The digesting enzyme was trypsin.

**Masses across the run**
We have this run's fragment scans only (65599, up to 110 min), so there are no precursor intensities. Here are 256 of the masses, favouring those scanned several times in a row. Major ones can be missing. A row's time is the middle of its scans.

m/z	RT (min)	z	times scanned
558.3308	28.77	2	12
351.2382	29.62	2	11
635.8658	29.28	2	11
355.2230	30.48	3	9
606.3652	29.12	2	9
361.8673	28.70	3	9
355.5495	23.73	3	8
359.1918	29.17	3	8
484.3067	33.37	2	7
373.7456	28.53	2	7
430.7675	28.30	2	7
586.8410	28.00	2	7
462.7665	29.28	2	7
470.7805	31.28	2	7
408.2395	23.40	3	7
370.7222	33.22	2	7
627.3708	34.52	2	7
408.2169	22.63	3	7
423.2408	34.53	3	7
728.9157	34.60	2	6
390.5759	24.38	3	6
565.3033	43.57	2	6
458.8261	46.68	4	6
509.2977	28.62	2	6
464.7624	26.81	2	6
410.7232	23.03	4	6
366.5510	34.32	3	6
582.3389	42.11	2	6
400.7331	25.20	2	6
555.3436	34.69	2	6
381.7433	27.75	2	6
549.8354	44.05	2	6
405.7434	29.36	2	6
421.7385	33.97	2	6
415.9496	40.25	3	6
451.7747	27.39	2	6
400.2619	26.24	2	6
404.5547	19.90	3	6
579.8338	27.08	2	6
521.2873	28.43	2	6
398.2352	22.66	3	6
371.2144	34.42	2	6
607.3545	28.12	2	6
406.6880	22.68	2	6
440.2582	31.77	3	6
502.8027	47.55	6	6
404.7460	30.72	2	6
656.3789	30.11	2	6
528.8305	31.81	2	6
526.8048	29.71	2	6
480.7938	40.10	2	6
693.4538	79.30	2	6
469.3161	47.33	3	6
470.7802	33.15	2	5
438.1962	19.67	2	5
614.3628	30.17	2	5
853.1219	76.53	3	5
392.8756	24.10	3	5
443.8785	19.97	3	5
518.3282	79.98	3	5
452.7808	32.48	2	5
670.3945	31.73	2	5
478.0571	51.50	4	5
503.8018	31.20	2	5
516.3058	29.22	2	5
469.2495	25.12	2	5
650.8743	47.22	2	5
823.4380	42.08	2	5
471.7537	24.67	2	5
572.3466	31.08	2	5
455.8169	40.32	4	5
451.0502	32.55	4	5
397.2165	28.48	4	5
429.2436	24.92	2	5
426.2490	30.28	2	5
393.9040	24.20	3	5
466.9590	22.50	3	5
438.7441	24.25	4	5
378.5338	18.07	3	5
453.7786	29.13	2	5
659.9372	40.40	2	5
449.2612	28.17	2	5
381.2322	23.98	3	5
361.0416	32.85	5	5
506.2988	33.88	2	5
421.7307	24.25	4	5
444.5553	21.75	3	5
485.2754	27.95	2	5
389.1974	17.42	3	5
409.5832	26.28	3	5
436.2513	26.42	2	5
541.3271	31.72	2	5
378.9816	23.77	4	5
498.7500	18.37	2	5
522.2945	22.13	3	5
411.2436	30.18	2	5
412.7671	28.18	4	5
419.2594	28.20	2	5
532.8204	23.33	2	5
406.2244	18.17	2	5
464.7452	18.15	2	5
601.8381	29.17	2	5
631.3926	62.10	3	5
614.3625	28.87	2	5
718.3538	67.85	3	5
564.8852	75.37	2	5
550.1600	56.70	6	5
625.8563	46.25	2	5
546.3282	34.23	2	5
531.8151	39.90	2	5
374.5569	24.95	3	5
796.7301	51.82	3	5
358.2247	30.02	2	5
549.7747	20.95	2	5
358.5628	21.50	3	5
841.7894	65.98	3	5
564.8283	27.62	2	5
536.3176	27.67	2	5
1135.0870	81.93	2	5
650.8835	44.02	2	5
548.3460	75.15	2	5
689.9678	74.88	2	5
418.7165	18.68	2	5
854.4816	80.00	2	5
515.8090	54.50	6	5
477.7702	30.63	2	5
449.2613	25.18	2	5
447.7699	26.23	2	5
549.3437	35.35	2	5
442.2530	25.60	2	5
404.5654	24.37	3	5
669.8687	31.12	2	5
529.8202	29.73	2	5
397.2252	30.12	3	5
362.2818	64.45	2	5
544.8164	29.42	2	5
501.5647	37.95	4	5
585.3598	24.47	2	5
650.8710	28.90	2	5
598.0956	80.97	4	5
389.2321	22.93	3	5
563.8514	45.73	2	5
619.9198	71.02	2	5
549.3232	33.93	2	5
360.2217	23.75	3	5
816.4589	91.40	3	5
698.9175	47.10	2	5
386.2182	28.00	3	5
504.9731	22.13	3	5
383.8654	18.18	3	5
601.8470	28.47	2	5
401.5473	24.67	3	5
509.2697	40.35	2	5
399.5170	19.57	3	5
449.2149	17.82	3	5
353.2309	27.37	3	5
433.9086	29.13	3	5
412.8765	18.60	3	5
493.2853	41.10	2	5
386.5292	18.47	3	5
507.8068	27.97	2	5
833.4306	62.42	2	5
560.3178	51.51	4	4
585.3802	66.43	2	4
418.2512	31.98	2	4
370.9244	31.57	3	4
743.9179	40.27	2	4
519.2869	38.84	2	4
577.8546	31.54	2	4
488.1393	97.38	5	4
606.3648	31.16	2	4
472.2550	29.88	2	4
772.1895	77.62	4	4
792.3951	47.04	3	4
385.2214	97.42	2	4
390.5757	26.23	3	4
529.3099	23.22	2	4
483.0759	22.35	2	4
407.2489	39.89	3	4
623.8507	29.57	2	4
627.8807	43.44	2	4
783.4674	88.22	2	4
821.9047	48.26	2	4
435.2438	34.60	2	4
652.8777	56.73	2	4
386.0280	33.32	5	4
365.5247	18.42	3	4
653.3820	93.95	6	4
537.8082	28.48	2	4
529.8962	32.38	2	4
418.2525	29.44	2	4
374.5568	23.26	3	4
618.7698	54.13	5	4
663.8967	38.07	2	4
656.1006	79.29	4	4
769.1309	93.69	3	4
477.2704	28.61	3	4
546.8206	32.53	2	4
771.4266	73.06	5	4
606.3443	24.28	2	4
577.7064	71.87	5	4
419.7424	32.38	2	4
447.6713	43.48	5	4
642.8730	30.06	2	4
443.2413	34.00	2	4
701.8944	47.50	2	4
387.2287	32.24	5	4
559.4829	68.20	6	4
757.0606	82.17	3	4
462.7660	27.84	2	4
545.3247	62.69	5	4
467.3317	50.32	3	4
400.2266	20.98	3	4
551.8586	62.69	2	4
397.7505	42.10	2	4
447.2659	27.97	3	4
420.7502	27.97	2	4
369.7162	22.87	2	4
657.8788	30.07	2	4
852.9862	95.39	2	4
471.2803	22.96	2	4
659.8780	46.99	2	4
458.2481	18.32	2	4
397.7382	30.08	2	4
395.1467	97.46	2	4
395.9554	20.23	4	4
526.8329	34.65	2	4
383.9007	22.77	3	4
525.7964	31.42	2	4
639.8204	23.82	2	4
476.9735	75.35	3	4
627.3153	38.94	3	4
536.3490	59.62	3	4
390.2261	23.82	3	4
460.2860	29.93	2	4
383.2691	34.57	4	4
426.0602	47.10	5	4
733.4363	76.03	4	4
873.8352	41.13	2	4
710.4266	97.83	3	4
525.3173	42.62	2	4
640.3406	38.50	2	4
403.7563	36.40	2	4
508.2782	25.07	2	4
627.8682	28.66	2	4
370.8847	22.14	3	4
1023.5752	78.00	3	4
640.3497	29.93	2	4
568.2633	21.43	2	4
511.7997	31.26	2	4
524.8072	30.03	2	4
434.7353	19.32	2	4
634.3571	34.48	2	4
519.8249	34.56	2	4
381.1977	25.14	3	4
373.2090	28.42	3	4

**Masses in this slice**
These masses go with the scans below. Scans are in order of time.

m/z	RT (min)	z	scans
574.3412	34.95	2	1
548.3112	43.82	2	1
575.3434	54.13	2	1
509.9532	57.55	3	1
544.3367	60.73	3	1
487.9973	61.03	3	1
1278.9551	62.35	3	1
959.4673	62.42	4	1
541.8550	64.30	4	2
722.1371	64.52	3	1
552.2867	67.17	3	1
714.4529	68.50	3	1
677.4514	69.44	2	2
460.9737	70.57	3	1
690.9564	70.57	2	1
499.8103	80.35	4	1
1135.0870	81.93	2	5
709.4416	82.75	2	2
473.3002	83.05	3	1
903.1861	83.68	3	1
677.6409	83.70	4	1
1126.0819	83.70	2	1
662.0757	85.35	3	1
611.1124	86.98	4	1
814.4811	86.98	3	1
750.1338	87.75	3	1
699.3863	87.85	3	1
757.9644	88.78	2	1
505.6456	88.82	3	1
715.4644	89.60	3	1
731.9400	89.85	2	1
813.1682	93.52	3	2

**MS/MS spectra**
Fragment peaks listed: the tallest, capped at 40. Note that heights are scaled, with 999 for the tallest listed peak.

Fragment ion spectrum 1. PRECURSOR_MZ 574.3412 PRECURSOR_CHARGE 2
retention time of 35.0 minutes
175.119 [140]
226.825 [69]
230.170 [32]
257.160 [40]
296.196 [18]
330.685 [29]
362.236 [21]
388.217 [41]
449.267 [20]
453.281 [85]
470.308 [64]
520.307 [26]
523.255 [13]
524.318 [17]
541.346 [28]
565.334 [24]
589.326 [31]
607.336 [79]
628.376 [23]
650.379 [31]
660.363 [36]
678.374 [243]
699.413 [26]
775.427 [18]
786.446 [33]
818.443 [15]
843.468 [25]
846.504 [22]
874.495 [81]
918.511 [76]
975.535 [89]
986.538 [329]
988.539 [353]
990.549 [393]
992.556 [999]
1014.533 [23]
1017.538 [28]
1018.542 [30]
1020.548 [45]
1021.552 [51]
Sequence: [TMTpro]-GSASAPVVR
Match probability: 0.99
Annotation: [(678.374, "b5"), (175.119, "y1"), (453.281, "y4-NH3"), (874.495, "b7"), (607.336, "b4"), (470.308, "y4"), (257.160, "y2-NH3"), (660.363, "b5-H2O"), (786.446, "y8"), (589.326, "b4-H2O"), (650.379, "a5"), (541.346, "y5"), (520.307, "b3"), (699.413, "y7"), (565.334, "parent-H2O^2"), (628.376, "y6"), (846.504, "a7"), (362.236, "b1"), (449.267, "b2"), (775.427, "b6"), (296.196, "int PVV"), (524.318, "y5-NH3")]

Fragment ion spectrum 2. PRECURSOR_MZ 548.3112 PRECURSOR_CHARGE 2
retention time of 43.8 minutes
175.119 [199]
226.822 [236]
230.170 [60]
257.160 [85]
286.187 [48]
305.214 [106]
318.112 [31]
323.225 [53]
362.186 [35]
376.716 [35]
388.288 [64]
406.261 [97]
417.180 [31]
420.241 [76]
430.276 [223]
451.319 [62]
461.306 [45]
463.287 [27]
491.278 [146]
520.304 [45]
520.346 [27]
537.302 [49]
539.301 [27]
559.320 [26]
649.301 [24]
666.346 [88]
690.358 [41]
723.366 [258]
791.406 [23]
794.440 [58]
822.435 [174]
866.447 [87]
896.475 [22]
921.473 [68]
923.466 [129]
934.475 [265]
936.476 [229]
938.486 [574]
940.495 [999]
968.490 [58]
Sequence: [TMTpro]-TMEGVVR
Match probability: 0.99
Annotation: [(723.366, "b4"), (430.276, "y4"), (175.119, "y1"), (822.435, "b5"), (305.214, "intact tag"), (406.261, "b1"), (666.346, "b3"), (257.160, "y2-NH3"), (794.440, "a5"), (537.302, "b2"), (690.358, "y6"), (417.180, "int MEGV"), (318.112, "int MEG"), (539.301, "parent-H2O^2"), (559.320, "y5")]

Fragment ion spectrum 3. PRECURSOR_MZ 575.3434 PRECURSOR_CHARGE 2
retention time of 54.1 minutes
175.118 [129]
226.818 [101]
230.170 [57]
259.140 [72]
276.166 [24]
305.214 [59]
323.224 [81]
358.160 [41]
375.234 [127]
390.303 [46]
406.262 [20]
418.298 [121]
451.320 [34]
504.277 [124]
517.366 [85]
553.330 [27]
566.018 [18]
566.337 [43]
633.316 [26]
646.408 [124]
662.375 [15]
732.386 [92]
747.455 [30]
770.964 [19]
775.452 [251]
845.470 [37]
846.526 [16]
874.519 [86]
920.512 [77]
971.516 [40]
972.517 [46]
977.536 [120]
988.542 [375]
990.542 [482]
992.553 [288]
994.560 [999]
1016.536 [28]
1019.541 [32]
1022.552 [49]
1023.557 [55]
Sequence: [TMTpro]-IVEEVTR
Match probability: 0.99
Annotation: [(775.452, "b4"), (175.118, "y1"), (375.234, "y3"), (646.408, "b3"), (504.277, "y4"), (418.298, "b1"), (732.386, "y6"), (874.519, "b5"), (517.366, "b2"), (259.140, "y2-NH3"), (305.214, "intact tag"), (390.303, "a1"), (566.337, "parent-H2O^2"), (358.160, "int VEE"), (747.455, "a4"), (633.316, "y5"), (276.166, "y2"), (846.526, "a5")]

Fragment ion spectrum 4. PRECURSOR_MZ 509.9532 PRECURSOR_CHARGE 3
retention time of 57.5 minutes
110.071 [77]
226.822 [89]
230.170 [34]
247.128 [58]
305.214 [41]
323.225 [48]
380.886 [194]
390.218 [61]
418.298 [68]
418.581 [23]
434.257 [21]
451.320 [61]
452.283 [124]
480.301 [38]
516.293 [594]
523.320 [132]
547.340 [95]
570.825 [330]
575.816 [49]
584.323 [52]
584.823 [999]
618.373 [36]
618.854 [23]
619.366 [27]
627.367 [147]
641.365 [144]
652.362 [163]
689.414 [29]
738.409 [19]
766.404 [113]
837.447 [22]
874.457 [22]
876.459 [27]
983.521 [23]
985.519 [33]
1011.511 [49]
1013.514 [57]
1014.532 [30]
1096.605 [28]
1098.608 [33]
Sequence: [TMTpro]-LEVNRDHLLD
Match probability: 0.98
Annotation: [(584.823, "b7^2"), (516.293, "b6^2"), (641.365, "b8^2"), (547.340, "b2"), (110.071, "immonium H"), (418.298, "b1"), (247.128, "y2"), (575.816, "b7-H2O^2"), (305.214, "intact tag")]

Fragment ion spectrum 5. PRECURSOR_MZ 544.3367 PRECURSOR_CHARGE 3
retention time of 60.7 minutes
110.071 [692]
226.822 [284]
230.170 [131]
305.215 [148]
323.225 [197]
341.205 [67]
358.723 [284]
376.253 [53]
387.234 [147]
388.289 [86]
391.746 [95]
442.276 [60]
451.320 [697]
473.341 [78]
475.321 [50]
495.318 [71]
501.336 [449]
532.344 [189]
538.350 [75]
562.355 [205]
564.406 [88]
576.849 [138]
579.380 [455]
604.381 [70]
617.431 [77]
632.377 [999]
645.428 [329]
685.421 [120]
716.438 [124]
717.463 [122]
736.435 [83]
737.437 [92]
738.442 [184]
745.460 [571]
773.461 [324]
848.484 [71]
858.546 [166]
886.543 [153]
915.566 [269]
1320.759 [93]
Sequence: [TMTpro]-PVMIIGHQK[TMTpro]
Match probability: 0.99
Annotation: [(632.377, "b3"), (451.320, "y1"), (110.071, "immonium H"), (745.460, "b4"), (579.380, "y2"), (501.336, "b2"), (773.461, "y4"), (358.723, "y3^2"), (915.566, "b6"), (562.355, "y2-NH3"), (858.546, "b5"), (886.543, "y5"), (305.215, "intact tag"), (387.234, "y4^2"), (716.438, "y3"), (717.463, "a4"), (473.341, "a2"), (604.381, "a3")]

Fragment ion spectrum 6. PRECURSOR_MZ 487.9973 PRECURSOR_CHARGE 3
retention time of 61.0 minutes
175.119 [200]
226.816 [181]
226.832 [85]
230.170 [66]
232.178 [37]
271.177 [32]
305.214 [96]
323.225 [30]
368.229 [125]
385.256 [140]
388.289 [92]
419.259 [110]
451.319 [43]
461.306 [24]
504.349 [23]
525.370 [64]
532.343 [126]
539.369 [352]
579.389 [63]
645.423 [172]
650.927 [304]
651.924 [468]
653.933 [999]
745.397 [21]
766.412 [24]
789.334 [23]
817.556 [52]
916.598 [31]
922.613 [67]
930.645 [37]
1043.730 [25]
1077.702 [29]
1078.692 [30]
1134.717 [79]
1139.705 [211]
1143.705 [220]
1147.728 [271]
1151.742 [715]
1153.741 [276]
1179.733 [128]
Sequence: [TMTpro]-NLLK[TMTpro]PLR
Match probability: 0.99
Annotation: [(539.369, "b4^2"), (175.119, "y1"), (645.423, "b3"), (385.256, "y3"), (532.343, "b2"), (368.229, "y3-NH3"), (419.259, "b1"), (305.214, "intact tag"), (817.556, "y4"), (930.645, "y5"), (271.177, "y2-NH3"), (1043.730, "y6"), (504.349, "a2")]

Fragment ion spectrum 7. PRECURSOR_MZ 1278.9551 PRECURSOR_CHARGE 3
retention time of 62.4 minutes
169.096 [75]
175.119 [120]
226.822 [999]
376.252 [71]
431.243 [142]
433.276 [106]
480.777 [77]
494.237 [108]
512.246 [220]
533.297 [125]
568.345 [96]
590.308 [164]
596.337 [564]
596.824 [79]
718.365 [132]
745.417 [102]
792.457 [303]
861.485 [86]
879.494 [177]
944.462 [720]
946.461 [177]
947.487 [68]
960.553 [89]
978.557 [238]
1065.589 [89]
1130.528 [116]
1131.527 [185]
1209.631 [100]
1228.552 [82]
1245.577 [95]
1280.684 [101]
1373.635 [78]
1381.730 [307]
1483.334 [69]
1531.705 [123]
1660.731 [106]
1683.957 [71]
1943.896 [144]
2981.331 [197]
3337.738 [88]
Sequence: [TMTpro]-AGYPVSVSSGATPAASNAPSVESAQNGEPEQGNMLR
Match probability: 0.90
Annotation: [(944.462, "y8"), (596.337, "b3"), (1381.730, "b12"), (792.457, "b5"), (978.557, "b7"), (512.246, "int PAASNA"), (879.494, "b6"), (590.308, "y5"), (718.365, "y6"), (175.119, "y1"), (1130.528, "y10"), (433.276, "b2"), (1280.684, "b11"), (568.345, "a3"), (1065.589, "b8"), (960.553, "b7-H2O"), (861.485, "b6-H2O"), (169.096, "int PA"), (376.252, "b1")]

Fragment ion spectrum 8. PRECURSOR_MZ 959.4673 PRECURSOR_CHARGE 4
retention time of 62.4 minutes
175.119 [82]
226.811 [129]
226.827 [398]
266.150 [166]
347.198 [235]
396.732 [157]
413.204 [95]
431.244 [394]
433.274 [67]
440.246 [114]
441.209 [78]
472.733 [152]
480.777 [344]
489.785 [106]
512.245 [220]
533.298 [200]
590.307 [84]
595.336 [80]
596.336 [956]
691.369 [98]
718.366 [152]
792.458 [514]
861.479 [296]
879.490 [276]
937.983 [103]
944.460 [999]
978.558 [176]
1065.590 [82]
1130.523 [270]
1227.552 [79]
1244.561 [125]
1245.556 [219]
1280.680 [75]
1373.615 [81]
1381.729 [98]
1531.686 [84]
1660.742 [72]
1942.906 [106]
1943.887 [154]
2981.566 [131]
Same neutral mass as scan 7, at another charge and at about the same time. Shared peaks include that scan's b8, b11, b12, y1, y5, y6, y8 and y10.
Sequence: [TMTpro]-AGYPVSVSSGATPAASNAPSVESAQNGEPEQGNMLR
Match probability: 0.90
Annotation: [(944.460, "y8"), (596.336, "b3"), (792.458, "b5"), (861.479, "b6-H2O"), (879.490, "b6"), (1130.523, "y10"), (512.245, "int PAASNA"), (978.558, "b7"), (718.366, "y6"), (472.733, "y8^2"), (1244.561, "y11"), (1942.906, "y18"), (1381.729, "b12"), (413.204, "int PSVE"), (590.307, "y5"), (175.119, "y1"), (1065.590, "b8"), (441.209, "int PAASN"), (1280.680, "b11"), (433.274, "b2")]

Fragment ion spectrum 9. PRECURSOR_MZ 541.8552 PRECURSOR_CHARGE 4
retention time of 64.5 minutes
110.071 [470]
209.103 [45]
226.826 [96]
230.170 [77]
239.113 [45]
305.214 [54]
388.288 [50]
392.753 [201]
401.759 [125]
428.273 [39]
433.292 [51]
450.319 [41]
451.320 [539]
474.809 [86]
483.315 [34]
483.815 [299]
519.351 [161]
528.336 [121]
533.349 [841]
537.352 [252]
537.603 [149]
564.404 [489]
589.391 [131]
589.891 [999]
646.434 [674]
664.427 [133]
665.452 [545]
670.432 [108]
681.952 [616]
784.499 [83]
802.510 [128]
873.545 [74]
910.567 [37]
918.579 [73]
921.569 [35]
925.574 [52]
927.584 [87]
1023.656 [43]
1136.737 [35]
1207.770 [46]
Sequence: [TMTpro]-GK[TMTpro]ATVILAHTIK[TMTpro]
Match probability: 0.99
Annotation: [(589.891, "b6^2"), (533.349, "b5^2"), (646.434, "b7^2"), (681.952, "b8^2"), (665.452, "y3"), (451.320, "y1"), (564.404, "y2"), (110.071, "immonium H"), (483.815, "b4^2"), (537.352, "parent-H2O^4"), (392.753, "y4-H2O^2"), (537.603, "parent-NH3^4"), (802.510, "y4"), (401.759, "y4^2"), (474.809, "b4-H2O^2"), (784.499, "y4-H2O"), (873.545, "y5"), (305.214, "intact tag"), (433.292, "b3^2"), (239.113, "int HT"), (209.103, "int AH"), (428.273, "y5-H2O^2")]

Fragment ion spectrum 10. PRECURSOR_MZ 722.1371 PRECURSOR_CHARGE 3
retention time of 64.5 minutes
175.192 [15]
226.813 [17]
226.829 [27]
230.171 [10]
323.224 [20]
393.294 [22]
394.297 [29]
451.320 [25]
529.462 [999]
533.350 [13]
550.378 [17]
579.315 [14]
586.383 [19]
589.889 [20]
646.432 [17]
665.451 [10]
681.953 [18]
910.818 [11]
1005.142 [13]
Same neutral mass as scan 9, in a different charge state and at about the same time. The peaks in common include that scan's b5^2, b6^2, b7^2, b8^2, y1 and y3.
Sequence: [TMTpro]-GK[TMTpro]ATVILAHTIK[TMTpro]
Match probability: 0.90
Annotation: [(451.320, "y1"), (589.889, "b6^2"), (681.953, "b8^2"), (646.432, "b7^2"), (533.350, "b5^2"), (665.451, "y3")]

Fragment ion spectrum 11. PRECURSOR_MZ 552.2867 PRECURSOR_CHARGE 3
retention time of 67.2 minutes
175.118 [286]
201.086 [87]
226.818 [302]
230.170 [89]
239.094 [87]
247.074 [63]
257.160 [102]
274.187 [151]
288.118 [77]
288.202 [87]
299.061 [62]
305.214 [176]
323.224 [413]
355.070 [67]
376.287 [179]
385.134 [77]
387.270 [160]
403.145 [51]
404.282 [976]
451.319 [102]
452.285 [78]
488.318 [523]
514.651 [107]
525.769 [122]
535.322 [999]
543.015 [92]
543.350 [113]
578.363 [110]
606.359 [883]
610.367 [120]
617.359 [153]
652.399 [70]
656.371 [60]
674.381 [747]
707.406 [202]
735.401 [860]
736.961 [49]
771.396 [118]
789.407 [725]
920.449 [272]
Sequence: [TMTpro]-VMAEMDGETIVR
Match probability: 0.99
Annotation: [(535.322, "b2"), (404.282, "b1"), (606.359, "b3"), (735.401, "b4"), (674.381, "y6"), (789.407, "y7"), (488.318, "y4"), (175.118, "y1"), (920.449, "y8"), (707.406, "a4"), (376.287, "a1"), (305.214, "intact tag"), (387.270, "y3"), (617.359, "y5"), (274.187, "y2"), (771.396, "y7-H2O"), (578.363, "a3"), (257.160, "y2-NH3"), (201.086, "int AE"), (288.118, "int GET"), (247.074, "int MD"), (656.371, "y6-H2O"), (403.145, "int DGET")]

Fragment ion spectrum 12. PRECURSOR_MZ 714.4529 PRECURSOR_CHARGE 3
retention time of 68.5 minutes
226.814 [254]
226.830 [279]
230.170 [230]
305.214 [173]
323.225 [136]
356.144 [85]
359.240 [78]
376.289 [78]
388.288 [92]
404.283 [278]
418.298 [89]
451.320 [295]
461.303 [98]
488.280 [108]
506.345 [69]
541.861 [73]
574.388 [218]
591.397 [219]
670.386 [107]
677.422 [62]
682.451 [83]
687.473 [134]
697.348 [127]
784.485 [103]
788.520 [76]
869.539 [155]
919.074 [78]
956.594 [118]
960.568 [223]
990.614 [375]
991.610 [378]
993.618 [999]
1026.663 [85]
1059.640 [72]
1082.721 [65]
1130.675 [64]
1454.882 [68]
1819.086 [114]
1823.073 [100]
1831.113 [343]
Sequence: [TMTpro]-VGLLTGDVAQK[TMTpro]K[TMTpro]
Match probability: 0.99
Annotation: [(451.320, "y1"), (404.283, "b1"), (960.568, "b7"), (591.397, "y5^2"), (574.388, "b3"), (305.214, "intact tag"), (869.539, "y11^2"), (687.473, "b4"), (784.485, "y9^2"), (461.303, "b2"), (376.289, "a1"), (788.520, "b5"), (541.861, "y4^2"), (1059.640, "b8"), (506.345, "y3^2"), (1454.882, "y8"), (1082.721, "y4"), (1130.675, "b9"), (677.422, "y7^2")]

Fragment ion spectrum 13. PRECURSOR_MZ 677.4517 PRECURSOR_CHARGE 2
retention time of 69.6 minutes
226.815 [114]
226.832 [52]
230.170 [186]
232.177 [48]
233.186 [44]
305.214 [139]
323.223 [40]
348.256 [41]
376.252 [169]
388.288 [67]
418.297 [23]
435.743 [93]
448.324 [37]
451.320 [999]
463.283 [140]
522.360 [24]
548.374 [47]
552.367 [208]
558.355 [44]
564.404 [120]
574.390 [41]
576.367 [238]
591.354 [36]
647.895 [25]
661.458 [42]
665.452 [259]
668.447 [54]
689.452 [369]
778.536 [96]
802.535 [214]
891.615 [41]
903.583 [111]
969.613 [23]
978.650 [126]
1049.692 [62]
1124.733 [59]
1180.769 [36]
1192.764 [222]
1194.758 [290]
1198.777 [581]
Sequence: [TMTpro]-ASLILTK[TMTpro]
Match probability: 0.95
Annotation: [(451.320, "y1"), (689.452, "b4"), (665.452, "y3"), (576.367, "b3"), (802.535, "b5"), (552.367, "y2"), (376.252, "b1"), (463.283, "b2"), (305.214, "intact tag"), (978.650, "y6"), (903.583, "b6"), (778.536, "y4"), (668.447, "parent-H2O^2"), (548.374, "a3"), (558.355, "b3-H2O"), (661.458, "a4"), (891.615, "y5"), (348.256, "a1")]

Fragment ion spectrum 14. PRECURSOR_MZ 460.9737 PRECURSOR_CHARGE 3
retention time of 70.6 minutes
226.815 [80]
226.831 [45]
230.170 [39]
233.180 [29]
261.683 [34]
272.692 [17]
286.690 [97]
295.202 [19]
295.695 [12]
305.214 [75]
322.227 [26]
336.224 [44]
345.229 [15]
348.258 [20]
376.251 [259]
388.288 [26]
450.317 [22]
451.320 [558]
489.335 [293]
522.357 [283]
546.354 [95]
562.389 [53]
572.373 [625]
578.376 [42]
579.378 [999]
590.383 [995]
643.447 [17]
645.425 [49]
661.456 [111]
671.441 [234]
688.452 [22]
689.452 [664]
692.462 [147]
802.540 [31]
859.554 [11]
Sequence: [TMTpro]-ALTVLGAK[TMTpro]
Match probability: 0.99
Annotation: [(579.378, "y3"), (590.383, "b3"), (689.452, "b4"), (572.373, "b3-H2O"), (451.320, "y1"), (489.335, "b2"), (522.357, "y2"), (376.251, "b1"), (671.441, "b4-H2O"), (692.462, "y4"), (661.456, "a4"), (305.214, "intact tag"), (562.389, "a3"), (261.683, "y2^2"), (802.540, "b5"), (348.258, "a1"), (859.554, "b6")]

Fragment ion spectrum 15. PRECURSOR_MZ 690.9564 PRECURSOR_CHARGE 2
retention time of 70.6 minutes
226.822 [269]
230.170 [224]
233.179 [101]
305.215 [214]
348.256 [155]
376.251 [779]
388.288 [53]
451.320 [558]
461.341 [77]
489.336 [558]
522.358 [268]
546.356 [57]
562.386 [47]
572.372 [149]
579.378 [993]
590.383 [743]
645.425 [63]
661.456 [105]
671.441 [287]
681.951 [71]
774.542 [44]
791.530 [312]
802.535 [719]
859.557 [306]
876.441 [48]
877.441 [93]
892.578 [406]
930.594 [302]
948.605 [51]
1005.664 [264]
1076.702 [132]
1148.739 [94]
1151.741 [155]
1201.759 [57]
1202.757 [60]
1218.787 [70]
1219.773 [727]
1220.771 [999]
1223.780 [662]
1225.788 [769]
Same neutral mass as scan 14, at another charge and at about the same time. Recurring here: scan 14's b1, b2, b3, b5, b6, y1, y2 and y3.
Sequence: [TMTpro]-ALTVLGAK[TMTpro]
Match probability: 0.99
Annotation: [(579.378, "y3"), (376.251, "b1"), (590.383, "b3"), (802.535, "b5"), (451.320, "y1"), (489.336, "b2"), (892.578, "y6"), (791.530, "y5"), (859.557, "b6"), (930.594, "b7"), (671.441, "b4-H2O"), (522.358, "y2"), (1005.664, "y7"), (305.215, "intact tag"), (348.256, "a1"), (572.372, "b3-H2O"), (461.341, "a2"), (681.951, "parent-H2O^2"), (562.386, "a3"), (774.542, "a5")]

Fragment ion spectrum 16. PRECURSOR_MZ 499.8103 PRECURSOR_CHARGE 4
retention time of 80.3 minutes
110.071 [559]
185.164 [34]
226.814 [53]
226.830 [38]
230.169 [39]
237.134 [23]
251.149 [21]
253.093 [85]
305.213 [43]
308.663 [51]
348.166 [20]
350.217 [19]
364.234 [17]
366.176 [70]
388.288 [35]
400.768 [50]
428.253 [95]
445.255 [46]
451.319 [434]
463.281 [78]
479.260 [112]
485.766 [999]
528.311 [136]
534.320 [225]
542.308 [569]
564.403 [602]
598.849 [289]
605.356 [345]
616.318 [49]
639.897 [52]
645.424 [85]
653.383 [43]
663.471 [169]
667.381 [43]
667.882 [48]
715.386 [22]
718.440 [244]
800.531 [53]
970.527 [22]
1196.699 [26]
Sequence: [TMTpro]-TGAALHDILHVLK[TMTpro]
Match probability: 0.99
Annotation: [(485.766, "b7^2"), (564.403, "y2"), (542.308, "b8^2"), (110.071, "immonium H"), (451.319, "y1"), (605.356, "b4"), (598.849, "b9^2"), (718.440, "b5"), (534.320, "b3"), (663.471, "y3"), (479.260, "int LHDI"), (428.253, "b6^2"), (253.093, "int HD"), (463.281, "b2"), (366.176, "int LHD"), (800.531, "y4"), (639.897, "y8^2"), (400.768, "y4^2"), (667.882, "b10^2+i"), (445.255, "b10^3"), (305.213, "y5^3"), (667.381, "b10^2"), (1196.699, "b9"), (237.134, "int HV"), (970.527, "b7"), (251.149, "int LH"), (350.217, "int LHV"), (364.234, "int ILH")]

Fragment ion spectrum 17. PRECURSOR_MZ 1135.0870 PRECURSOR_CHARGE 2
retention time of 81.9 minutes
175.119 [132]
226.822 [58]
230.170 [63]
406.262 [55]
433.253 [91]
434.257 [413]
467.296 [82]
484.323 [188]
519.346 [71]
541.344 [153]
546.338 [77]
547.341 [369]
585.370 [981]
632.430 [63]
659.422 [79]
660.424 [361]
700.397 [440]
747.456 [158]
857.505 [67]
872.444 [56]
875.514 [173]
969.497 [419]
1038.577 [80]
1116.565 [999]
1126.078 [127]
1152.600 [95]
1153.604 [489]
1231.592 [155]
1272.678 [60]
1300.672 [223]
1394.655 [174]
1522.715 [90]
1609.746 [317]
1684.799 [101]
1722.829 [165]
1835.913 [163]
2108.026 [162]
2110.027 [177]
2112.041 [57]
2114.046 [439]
Sequence: [TMTpro]-ELLSQYDFPGDDTPIVR
Match probability: 0.99
Annotation: [(1116.565, "y10"), (585.370, "y5"), (1153.604, "b7"), (700.397, "y6"), (969.497, "y9"), (434.257, "b1"), (547.341, "b2"), (660.424, "b3"), (1609.746, "y14"), (1300.672, "b8"), (484.323, "y4"), (1394.655, "y12"), (875.514, "b5"), (1722.829, "y15"), (1835.913, "y16"), (747.456, "b4"), (1231.592, "y11"), (175.119, "y1"), (1126.078, "parent-H2O^2"), (1684.799, "b12"), (1522.715, "y13"), (467.296, "y4-NH3"), (1038.577, "b6"), (519.346, "a2"), (857.505, "b5-H2O"), (632.430, "a3"), (1272.678, "a8"), (872.444, "y8"), (406.262, "a1")]

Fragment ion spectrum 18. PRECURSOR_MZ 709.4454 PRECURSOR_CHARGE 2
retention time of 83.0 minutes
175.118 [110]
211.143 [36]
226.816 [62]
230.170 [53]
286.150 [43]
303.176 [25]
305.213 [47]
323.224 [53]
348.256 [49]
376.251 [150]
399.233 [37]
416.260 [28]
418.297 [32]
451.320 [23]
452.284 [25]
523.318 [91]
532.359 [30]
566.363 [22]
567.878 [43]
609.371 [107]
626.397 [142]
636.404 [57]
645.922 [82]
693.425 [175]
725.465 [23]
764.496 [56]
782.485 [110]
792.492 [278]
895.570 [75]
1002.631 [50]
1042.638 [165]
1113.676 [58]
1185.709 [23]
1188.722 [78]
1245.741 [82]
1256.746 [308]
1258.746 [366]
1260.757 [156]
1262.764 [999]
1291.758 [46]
Sequence: [TMTpro]-AFLGVPIIQR
Match probability: 0.99
Annotation: [(792.492, "b5"), (693.425, "b4"), (1042.638, "y9"), (376.251, "b1"), (626.397, "y5"), (175.118, "y1"), (782.485, "y7"), (609.371, "y5-NH3"), (523.318, "b2"), (895.570, "y8"), (636.404, "b3"), (764.496, "a5"), (1002.631, "b7"), (348.256, "a1"), (305.213, "intact tag"), (286.150, "y2-NH3"), (399.233, "y3-NH3"), (416.260, "y3"), (452.284, "int PIIQ"), (303.176, "y2"), (725.465, "y6")]

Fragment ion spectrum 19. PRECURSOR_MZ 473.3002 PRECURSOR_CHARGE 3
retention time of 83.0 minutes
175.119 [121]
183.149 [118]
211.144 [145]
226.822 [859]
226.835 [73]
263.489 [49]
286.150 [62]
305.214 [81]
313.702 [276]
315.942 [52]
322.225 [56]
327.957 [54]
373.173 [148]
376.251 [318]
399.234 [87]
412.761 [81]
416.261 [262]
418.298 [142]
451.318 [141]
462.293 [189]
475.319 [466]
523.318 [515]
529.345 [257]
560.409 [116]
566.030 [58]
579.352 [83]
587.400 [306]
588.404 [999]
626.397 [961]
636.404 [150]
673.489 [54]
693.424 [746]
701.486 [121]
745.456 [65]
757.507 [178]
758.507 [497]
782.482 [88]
Same neutral mass as scan 18, in a different charge state and at about the same time. The peaks in common include that scan's b1, b2, b3, b4, y1, y3, y5 and y7.
Sequence: [TMTpro]-AFLGVPIIQR
Match probability: 0.99
Annotation: [(626.397, "y5"), (693.424, "b4"), (523.318, "b2"), (376.251, "b1"), (313.702, "y5^2"), (416.261, "y3"), (529.345, "y4"), (636.404, "b3"), (211.144, "int PI"), (175.119, "y1"), (183.149, "int PI-CO"), (782.482, "y7"), (399.234, "y3-NH3"), (305.214, "intact tag"), (286.150, "y2-NH3")]

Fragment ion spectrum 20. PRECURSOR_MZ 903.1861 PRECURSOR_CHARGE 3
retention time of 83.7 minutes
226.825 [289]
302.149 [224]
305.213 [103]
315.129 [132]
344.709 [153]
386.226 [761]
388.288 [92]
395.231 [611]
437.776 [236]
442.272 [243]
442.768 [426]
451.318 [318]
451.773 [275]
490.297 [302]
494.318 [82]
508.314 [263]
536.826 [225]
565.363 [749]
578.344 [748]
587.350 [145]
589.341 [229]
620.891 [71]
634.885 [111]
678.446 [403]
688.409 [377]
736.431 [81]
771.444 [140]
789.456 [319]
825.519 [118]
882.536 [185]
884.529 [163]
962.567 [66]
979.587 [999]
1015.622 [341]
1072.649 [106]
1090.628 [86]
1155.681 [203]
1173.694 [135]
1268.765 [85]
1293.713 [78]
Sequence: [TMTpro]-HFVTILGTIQGEQPGFINK[TMTpro]
Match probability: 0.99
Annotation: [(979.587, "y6"), (386.226, "b4-H2O^2"), (565.363, "y2"), (578.344, "b8-H2O^2"), (395.231, "b4^2"), (442.768, "b5-H2O^2"), (678.446, "y3"), (688.409, "b3"), (1015.622, "b6"), (789.456, "b4"), (451.318, "y1"), (490.297, "y6^2"), (451.773, "b5^2"), (508.314, "b6^2"), (442.272, "b1"), (589.341, "b2"), (536.826, "b7^2"), (302.149, "int PGF"), (1155.681, "b8-H2O"), (882.536, "y5"), (884.529, "b5-H2O"), (344.709, "b3^2"), (587.350, "b8^2"), (771.444, "b4-H2O"), (1173.694, "b8"), (315.129, "int QGE"), (825.519, "y4"), (634.885, "b9-H2O^2"), (1072.649, "b7"), (305.213, "intact tag"), (1090.628, "y7-NH3"), (1268.765, "b9-H2O"), (736.431, "b11^2"), (1293.713, "y9"), (962.567, "y6-NH3")]

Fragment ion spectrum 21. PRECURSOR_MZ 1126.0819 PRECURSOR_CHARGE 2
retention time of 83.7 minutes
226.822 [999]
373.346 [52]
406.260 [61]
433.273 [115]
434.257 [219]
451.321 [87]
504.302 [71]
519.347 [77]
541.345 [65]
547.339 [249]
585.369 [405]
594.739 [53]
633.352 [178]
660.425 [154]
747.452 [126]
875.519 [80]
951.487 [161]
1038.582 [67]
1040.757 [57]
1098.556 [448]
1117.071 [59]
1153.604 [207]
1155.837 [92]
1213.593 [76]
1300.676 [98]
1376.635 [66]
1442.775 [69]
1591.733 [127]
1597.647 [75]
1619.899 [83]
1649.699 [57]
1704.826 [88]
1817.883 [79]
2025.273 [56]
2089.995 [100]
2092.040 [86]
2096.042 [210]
Sequence: [TMTpro]-ELLSQYDFPGD[Dehydrated]DTPIVR
Match probability: 0.45
Alternatives: [TMTpro]-ELLSQYDFPGDD[Dehydrated]TPIVR (0.45); another sequence or form (0.10)
The fragments leave the site open.
Annotation (best match): [(1098.556, "y10"), (585.369, "y5"), (547.339, "b2"), (434.257, "b1"), (1153.604, "b7"), (951.487, "y9"), (660.425, "b3"), (1591.733, "y14"), (747.452, "b4"), (1300.676, "b8"), (1704.826, "y15"), (875.519, "b5"), (1817.883, "y16"), (519.347, "a2"), (1213.593, "y11"), (1038.582, "b6"), (1376.635, "y12"), (406.260, "a1"), (1117.071, "parent-H2O^2")]

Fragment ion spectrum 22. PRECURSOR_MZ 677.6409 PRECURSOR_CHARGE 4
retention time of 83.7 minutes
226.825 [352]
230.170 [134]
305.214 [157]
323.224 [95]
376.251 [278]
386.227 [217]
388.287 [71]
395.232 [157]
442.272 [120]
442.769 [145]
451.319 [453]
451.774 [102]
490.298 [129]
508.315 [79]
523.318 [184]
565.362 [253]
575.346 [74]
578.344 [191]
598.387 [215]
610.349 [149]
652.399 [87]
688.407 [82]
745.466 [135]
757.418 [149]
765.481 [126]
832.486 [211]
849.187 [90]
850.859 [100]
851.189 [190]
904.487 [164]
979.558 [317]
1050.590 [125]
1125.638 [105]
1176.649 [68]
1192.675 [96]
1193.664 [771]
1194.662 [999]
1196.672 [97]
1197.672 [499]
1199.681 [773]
The same neutral mass as scan 20, at another charge and at about the same time. Shared peaks include that scan's b1, b3, b4^2, b5^2, b6^2, y1, y2 and y6^2.
Sequence: [TMTpro]-HFVTILGTIQGEQPGFINK[TMTpro]
Match probability: 0.90
Annotation: [(451.319, "y1"), (565.362, "y2"), (386.227, "b4-H2O^2"), (578.344, "b8-H2O^2"), (395.232, "b4^2"), (305.214, "intact tag"), (442.769, "b5-H2O^2"), (490.298, "y6^2"), (442.272, "b1"), (451.774, "b5^2"), (688.407, "b3"), (508.315, "b6^2")]

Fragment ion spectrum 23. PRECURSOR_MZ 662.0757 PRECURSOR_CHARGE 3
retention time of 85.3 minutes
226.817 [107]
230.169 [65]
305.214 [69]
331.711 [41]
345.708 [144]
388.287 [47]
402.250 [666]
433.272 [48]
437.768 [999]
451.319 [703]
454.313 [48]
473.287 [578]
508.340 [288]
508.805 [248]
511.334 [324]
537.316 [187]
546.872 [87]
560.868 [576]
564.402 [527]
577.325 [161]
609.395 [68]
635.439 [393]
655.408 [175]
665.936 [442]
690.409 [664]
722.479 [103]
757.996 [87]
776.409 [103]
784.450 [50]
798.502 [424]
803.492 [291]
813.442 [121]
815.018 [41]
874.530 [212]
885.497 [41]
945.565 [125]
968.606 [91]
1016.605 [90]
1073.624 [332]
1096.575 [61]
Sequence: [TMTpro]-QSGILAAAGIYALK[TMTpro]
Match probability: 0.99
Annotation: [(451.319, "y1"), (690.409, "b4"), (564.402, "y2"), (798.502, "y4"), (635.439, "y3"), (1073.624, "b9"), (803.492, "b5"), (874.530, "b6"), (577.325, "b3"), (945.565, "b7"), (968.606, "y6"), (1016.605, "b8"), (305.214, "intact tag"), (433.272, "b1")]

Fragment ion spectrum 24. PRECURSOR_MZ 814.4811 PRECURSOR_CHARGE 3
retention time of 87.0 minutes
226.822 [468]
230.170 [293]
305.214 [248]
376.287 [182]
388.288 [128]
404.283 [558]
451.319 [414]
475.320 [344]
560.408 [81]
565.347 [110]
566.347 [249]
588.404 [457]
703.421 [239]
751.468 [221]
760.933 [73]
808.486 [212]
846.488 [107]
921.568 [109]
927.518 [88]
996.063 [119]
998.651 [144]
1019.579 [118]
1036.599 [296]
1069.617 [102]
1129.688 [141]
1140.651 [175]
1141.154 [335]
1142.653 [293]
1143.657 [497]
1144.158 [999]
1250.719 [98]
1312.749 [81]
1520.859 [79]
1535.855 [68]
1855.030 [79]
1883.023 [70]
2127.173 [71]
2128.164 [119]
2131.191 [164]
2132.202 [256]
Sequence: [TMTpro]-VALYGIDYLMK[TMTpro]DK[TMTpro]
Match probability: 0.99
Annotation: [(404.283, "b1"), (588.404, "b3"), (451.319, "y1"), (475.320, "b2"), (1036.599, "b7"), (566.347, "y2"), (305.214, "intact tag"), (703.421, "y6^2"), (751.468, "b4"), (808.486, "b5"), (376.287, "a1"), (998.651, "y3"), (1129.688, "y4"), (996.063, "b12^2"), (1019.579, "y12^2"), (565.347, "y4^2"), (921.568, "b6"), (927.518, "y10^2"), (1312.749, "b9"), (560.408, "a3"), (1520.859, "y7"), (760.933, "y7^2")]

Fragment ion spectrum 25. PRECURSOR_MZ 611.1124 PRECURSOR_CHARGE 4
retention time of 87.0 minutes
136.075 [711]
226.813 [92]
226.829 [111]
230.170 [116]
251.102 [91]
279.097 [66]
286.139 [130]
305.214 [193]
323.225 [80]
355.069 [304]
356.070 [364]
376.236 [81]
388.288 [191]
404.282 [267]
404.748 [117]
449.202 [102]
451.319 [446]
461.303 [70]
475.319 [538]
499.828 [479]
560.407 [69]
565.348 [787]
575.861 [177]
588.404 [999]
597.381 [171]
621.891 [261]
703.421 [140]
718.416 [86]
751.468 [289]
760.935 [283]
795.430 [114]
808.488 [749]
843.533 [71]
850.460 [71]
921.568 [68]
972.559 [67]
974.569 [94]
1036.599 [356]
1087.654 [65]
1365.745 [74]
Same neutral mass as scan 24, in a different charge state and at about the same time. Recurring here: that scan's b4, b5, b6, b7, y1, y4^2, y6^2 and y7^2.
Sequence: [TMTpro]-VALYGIDYLMK[TMTpro]DK[TMTpro]
Match probability: 0.99
Annotation: [(588.404, "b3"), (565.348, "y4^2"), (808.488, "b5"), (136.075, "immonium Y"), (475.319, "b2"), (499.828, "y3^2"), (451.319, "y1"), (1036.599, "b7"), (751.468, "b4"), (760.935, "y7^2"), (404.282, "b1"), (621.891, "y5^2"), (305.214, "intact tag"), (703.421, "y6^2"), (286.139, "int GID"), (449.202, "int YGID"), (251.102, "int DY-CO"), (560.407, "a3"), (921.568, "b6"), (279.097, "int DY")]

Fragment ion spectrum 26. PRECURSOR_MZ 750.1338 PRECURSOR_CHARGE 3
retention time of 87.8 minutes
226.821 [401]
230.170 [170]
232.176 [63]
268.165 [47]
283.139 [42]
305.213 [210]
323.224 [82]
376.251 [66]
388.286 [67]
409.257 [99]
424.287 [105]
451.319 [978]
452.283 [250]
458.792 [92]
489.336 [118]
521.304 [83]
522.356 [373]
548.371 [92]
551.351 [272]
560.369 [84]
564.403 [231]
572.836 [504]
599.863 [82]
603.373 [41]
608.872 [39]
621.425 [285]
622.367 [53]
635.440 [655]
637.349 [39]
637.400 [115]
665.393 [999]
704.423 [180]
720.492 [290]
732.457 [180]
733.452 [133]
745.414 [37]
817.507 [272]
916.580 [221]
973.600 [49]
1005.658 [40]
Sequence: [TMTpro]-ALTNLVGNGVATIVVAK[TMTpro]
Match probability: 0.99
Annotation: [(451.319, "y1"), (522.356, "y2"), (720.492, "y4"), (621.425, "y3"), (817.507, "b5"), (916.580, "b6"), (305.213, "intact tag"), (704.423, "b4"), (489.336, "b2"), (376.251, "b1"), (973.600, "b7"), (1005.658, "y7")]

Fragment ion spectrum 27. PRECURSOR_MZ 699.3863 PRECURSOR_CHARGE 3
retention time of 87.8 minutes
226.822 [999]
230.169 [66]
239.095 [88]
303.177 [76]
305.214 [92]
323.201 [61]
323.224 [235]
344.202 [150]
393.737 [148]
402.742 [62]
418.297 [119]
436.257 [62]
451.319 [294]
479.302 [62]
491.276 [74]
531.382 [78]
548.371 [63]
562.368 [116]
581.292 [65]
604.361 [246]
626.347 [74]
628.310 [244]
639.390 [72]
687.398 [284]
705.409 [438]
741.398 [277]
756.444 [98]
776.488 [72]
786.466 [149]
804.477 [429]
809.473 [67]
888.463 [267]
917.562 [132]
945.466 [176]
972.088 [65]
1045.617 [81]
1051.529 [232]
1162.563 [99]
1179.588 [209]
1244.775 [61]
Sequence: [TMTpro]-EGLTVIQYFISTHGAR
Match probability: 0.99
Annotation: [(705.409, "b4"), (804.477, "b5"), (687.398, "b4-H2O"), (741.398, "y7"), (888.463, "y8"), (604.361, "b3"), (628.310, "y6"), (1051.529, "y9"), (1179.588, "y10"), (786.466, "b5-H2O"), (917.562, "b6"), (1162.563, "y10-NH3"), (305.214, "intact tag"), (1045.617, "b7"), (303.177, "y3"), (491.276, "b2"), (581.292, "y10-H2O^2")]

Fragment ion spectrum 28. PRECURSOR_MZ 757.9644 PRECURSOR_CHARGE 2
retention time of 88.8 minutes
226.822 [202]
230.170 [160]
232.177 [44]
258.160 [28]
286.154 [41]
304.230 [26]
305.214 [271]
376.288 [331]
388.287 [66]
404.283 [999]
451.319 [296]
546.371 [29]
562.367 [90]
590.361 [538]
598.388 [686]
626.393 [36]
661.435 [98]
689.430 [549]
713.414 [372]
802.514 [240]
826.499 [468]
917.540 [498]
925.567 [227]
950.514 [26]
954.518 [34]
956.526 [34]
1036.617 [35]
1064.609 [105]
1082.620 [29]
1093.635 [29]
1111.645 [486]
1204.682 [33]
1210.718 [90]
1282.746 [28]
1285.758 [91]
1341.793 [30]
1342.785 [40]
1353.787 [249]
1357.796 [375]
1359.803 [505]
Sequence: [TMTpro]-VWVLDFK[TMTpro]
Match probability: 0.99
Annotation: [(404.283, "b1"), (598.388, "y2"), (689.430, "b3"), (590.361, "b2"), (917.540, "b5"), (1111.645, "y6"), (826.499, "y4"), (713.414, "y3"), (376.288, "a1"), (451.319, "y1"), (305.214, "intact tag"), (802.514, "b4"), (925.567, "y5"), (1064.609, "b6"), (661.435, "a3"), (562.367, "a2"), (286.154, "int WV"), (1036.617, "a6"), (1093.635, "y6-H2O"), (258.160, "int WV-CO")]

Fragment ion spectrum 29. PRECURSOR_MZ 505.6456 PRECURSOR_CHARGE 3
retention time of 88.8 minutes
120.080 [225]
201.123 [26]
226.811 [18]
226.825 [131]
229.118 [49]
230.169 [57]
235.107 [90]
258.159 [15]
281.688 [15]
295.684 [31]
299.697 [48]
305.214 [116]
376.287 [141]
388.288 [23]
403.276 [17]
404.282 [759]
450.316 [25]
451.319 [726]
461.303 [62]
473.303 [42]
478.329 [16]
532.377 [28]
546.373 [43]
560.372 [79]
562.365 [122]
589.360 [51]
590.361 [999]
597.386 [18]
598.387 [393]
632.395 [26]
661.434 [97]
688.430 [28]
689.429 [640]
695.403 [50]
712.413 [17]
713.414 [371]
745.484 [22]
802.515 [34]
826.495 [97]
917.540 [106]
Same neutral mass as scan 28, at another charge and at about the same time. The peaks in common include scan 28's b2, b3, b4, b5, y1, y2, y3 and y4.
Sequence: [TMTpro]-VWVLDFK[TMTpro]
Match probability: 0.99
Annotation: [(590.361, "b2"), (404.282, "b1"), (451.319, "y1"), (689.429, "b3"), (598.387, "y2"), (713.414, "y3"), (120.080, "immonium F"), (376.287, "a1"), (562.365, "a2"), (305.214, "intact tag"), (917.540, "b5"), (661.434, "a3"), (826.495, "y4"), (695.403, "y3-H2O"), (229.118, "int LD"), (299.697, "y2^2"), (802.515, "b4"), (201.123, "int LD-CO")]

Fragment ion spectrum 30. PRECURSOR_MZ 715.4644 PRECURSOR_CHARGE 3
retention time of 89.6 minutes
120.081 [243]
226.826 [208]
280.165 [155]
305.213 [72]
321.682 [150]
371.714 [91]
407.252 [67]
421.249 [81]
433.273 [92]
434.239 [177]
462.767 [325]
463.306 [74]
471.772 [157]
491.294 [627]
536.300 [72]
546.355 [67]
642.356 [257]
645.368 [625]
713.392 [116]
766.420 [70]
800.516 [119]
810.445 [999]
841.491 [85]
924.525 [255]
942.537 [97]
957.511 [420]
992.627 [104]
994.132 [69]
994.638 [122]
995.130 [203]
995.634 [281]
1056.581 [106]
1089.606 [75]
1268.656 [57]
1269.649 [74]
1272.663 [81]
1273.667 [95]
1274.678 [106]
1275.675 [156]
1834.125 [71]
Sequence: [TMTpro]-QLPLK[TMTpro]SVALILAGGR
Match probability: 0.60
Alternatives: another sequence or form (0.40)
Annotation: [(433.273, "b1"), (305.213, "intact tag"), (546.355, "b2")]
Apparently also in the isolation window: [TMTpro]-WPGPVTFVFPAPATTPR (3+, m/z 715.73): y6 642.356, b3 645.368, y7 713.392, y8 810.445, b5 841.491, b6 942.537, y9 957.511, y10 1056.581, b7 1089.606

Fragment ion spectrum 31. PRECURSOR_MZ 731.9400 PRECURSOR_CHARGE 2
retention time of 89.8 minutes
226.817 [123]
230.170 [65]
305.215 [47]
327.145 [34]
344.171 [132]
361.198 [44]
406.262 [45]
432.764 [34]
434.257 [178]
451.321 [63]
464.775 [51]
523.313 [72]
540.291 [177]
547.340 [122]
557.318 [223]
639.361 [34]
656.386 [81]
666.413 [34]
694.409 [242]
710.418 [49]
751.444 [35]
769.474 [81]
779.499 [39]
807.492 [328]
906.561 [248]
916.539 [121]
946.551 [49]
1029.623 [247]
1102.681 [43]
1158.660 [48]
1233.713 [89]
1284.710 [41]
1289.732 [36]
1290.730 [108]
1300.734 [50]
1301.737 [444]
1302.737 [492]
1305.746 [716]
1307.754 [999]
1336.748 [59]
Sequence: [TMTpro]-ELFIVPVWR
Match probability: 0.99
Annotation: [(807.492, "b4"), (906.561, "b5"), (1029.623, "y8"), (694.409, "b3"), (557.318, "y4"), (434.257, "b1"), (540.291, "y4-NH3"), (344.171, "y2-NH3"), (547.340, "b2"), (916.539, "y7"), (769.474, "y6"), (656.386, "y5"), (305.215, "intact tag"), (406.262, "a1"), (361.198, "y2"), (1102.681, "b7"), (779.499, "a4"), (639.361, "y5-NH3"), (666.413, "a3")]

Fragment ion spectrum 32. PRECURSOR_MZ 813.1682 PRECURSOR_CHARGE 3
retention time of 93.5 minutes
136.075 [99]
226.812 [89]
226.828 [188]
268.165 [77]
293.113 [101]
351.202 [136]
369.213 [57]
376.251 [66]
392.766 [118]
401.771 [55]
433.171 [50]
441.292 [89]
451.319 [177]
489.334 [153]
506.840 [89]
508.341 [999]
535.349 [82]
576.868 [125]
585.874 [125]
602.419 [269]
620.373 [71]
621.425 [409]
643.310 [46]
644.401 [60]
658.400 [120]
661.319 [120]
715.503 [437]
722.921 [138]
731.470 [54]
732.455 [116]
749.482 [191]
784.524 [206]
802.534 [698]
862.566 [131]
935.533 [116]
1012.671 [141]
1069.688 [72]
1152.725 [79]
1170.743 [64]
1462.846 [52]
Sequence: [TMTpro]-AILLSPLGTYEIIQLGK[TMTpro]
Match probability: 0.99
Annotation: [(508.341, "y2"), (802.534, "b5"), (715.503, "b4"), (621.425, "y3"), (602.419, "b3"), (784.524, "b5-H2O"), (749.482, "y4"), (451.319, "y1"), (489.334, "b2"), (1012.671, "b7"), (862.566, "y5"), (661.319, "int PLGTYE"), (732.455, "y4-NH3"), (293.113, "int YE"), (136.075, "immonium Y"), (1152.725, "b9-H2O"), (268.165, "int PLG"), (1069.688, "b8"), (376.251, "b1"), (1170.743, "b9"), (369.213, "int PLGT"), (731.470, "y4-H2O"), (1462.846, "b11")]

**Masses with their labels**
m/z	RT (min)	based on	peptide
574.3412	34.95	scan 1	[TMTpro]-GSASAPVVR
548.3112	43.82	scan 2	[TMTpro]-TMEGVVR
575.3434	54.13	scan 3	[TMTpro]-IVEEVTR
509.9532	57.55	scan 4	[TMTpro]-LEVNRDHLLD
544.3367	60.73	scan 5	[TMTpro]-PVMIIGHQK[TMTpro]
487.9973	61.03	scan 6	[TMTpro]-NLLK[TMTpro]PLR
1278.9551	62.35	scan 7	[TMTpro]-AGYPVSVSSGATPAASNAPSVESAQNGEPEQGNMLR
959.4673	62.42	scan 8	[TMTpro]-AGYPVSVSSGATPAASNAPSVESAQNGEPEQGNMLR
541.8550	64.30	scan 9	[TMTpro]-GK[TMTpro]ATVILAHTIK[TMTpro]
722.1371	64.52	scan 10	[TMTpro]-GK[TMTpro]ATVILAHTIK[TMTpro]
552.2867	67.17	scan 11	[TMTpro]-VMAEMDGETIVR
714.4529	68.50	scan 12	[TMTpro]-VGLLTGDVAQK[TMTpro]K[TMTpro]
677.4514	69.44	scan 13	[TMTpro]-ASLILTK[TMTpro]
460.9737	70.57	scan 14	[TMTpro]-ALTVLGAK[TMTpro]
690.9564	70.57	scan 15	[TMTpro]-ALTVLGAK[TMTpro]
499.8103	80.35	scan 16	[TMTpro]-TGAALHDILHVLK[TMTpro]
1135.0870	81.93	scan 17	[TMTpro]-ELLSQYDFPGDDTPIVR
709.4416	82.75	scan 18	[TMTpro]-AFLGVPIIQR
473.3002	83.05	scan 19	[TMTpro]-AFLGVPIIQR
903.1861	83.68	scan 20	[TMTpro]-HFVTILGTIQGEQPGFINK[TMTpro]
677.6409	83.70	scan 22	[TMTpro]-HFVTILGTIQGEQPGFINK[TMTpro]
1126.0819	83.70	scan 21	[TMTpro]-ELLSQYDFPGD[Dehydrated]DTPIVR (site uncertain)
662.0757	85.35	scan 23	[TMTpro]-QSGILAAAGIYALK[TMTpro]
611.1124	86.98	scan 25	[TMTpro]-VALYGIDYLMK[TMTpro]DK[TMTpro]
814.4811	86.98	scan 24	[TMTpro]-VALYGIDYLMK[TMTpro]DK[TMTpro]
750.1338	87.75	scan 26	[TMTpro]-ALTNLVGNGVATIVVAK[TMTpro]
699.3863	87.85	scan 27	[TMTpro]-EGLTVIQYFISTHGAR
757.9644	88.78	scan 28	[TMTpro]-VWVLDFK[TMTpro]
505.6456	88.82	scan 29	[TMTpro]-VWVLDFK[TMTpro]
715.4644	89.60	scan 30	[TMTpro]-QLPLK[TMTpro]SVALILAGGR (uncertain)
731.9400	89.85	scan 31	[TMTpro]-ELFIVPVWR
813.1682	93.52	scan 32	[TMTpro]-AILLSPLGTYEIIQLGK[TMTpro]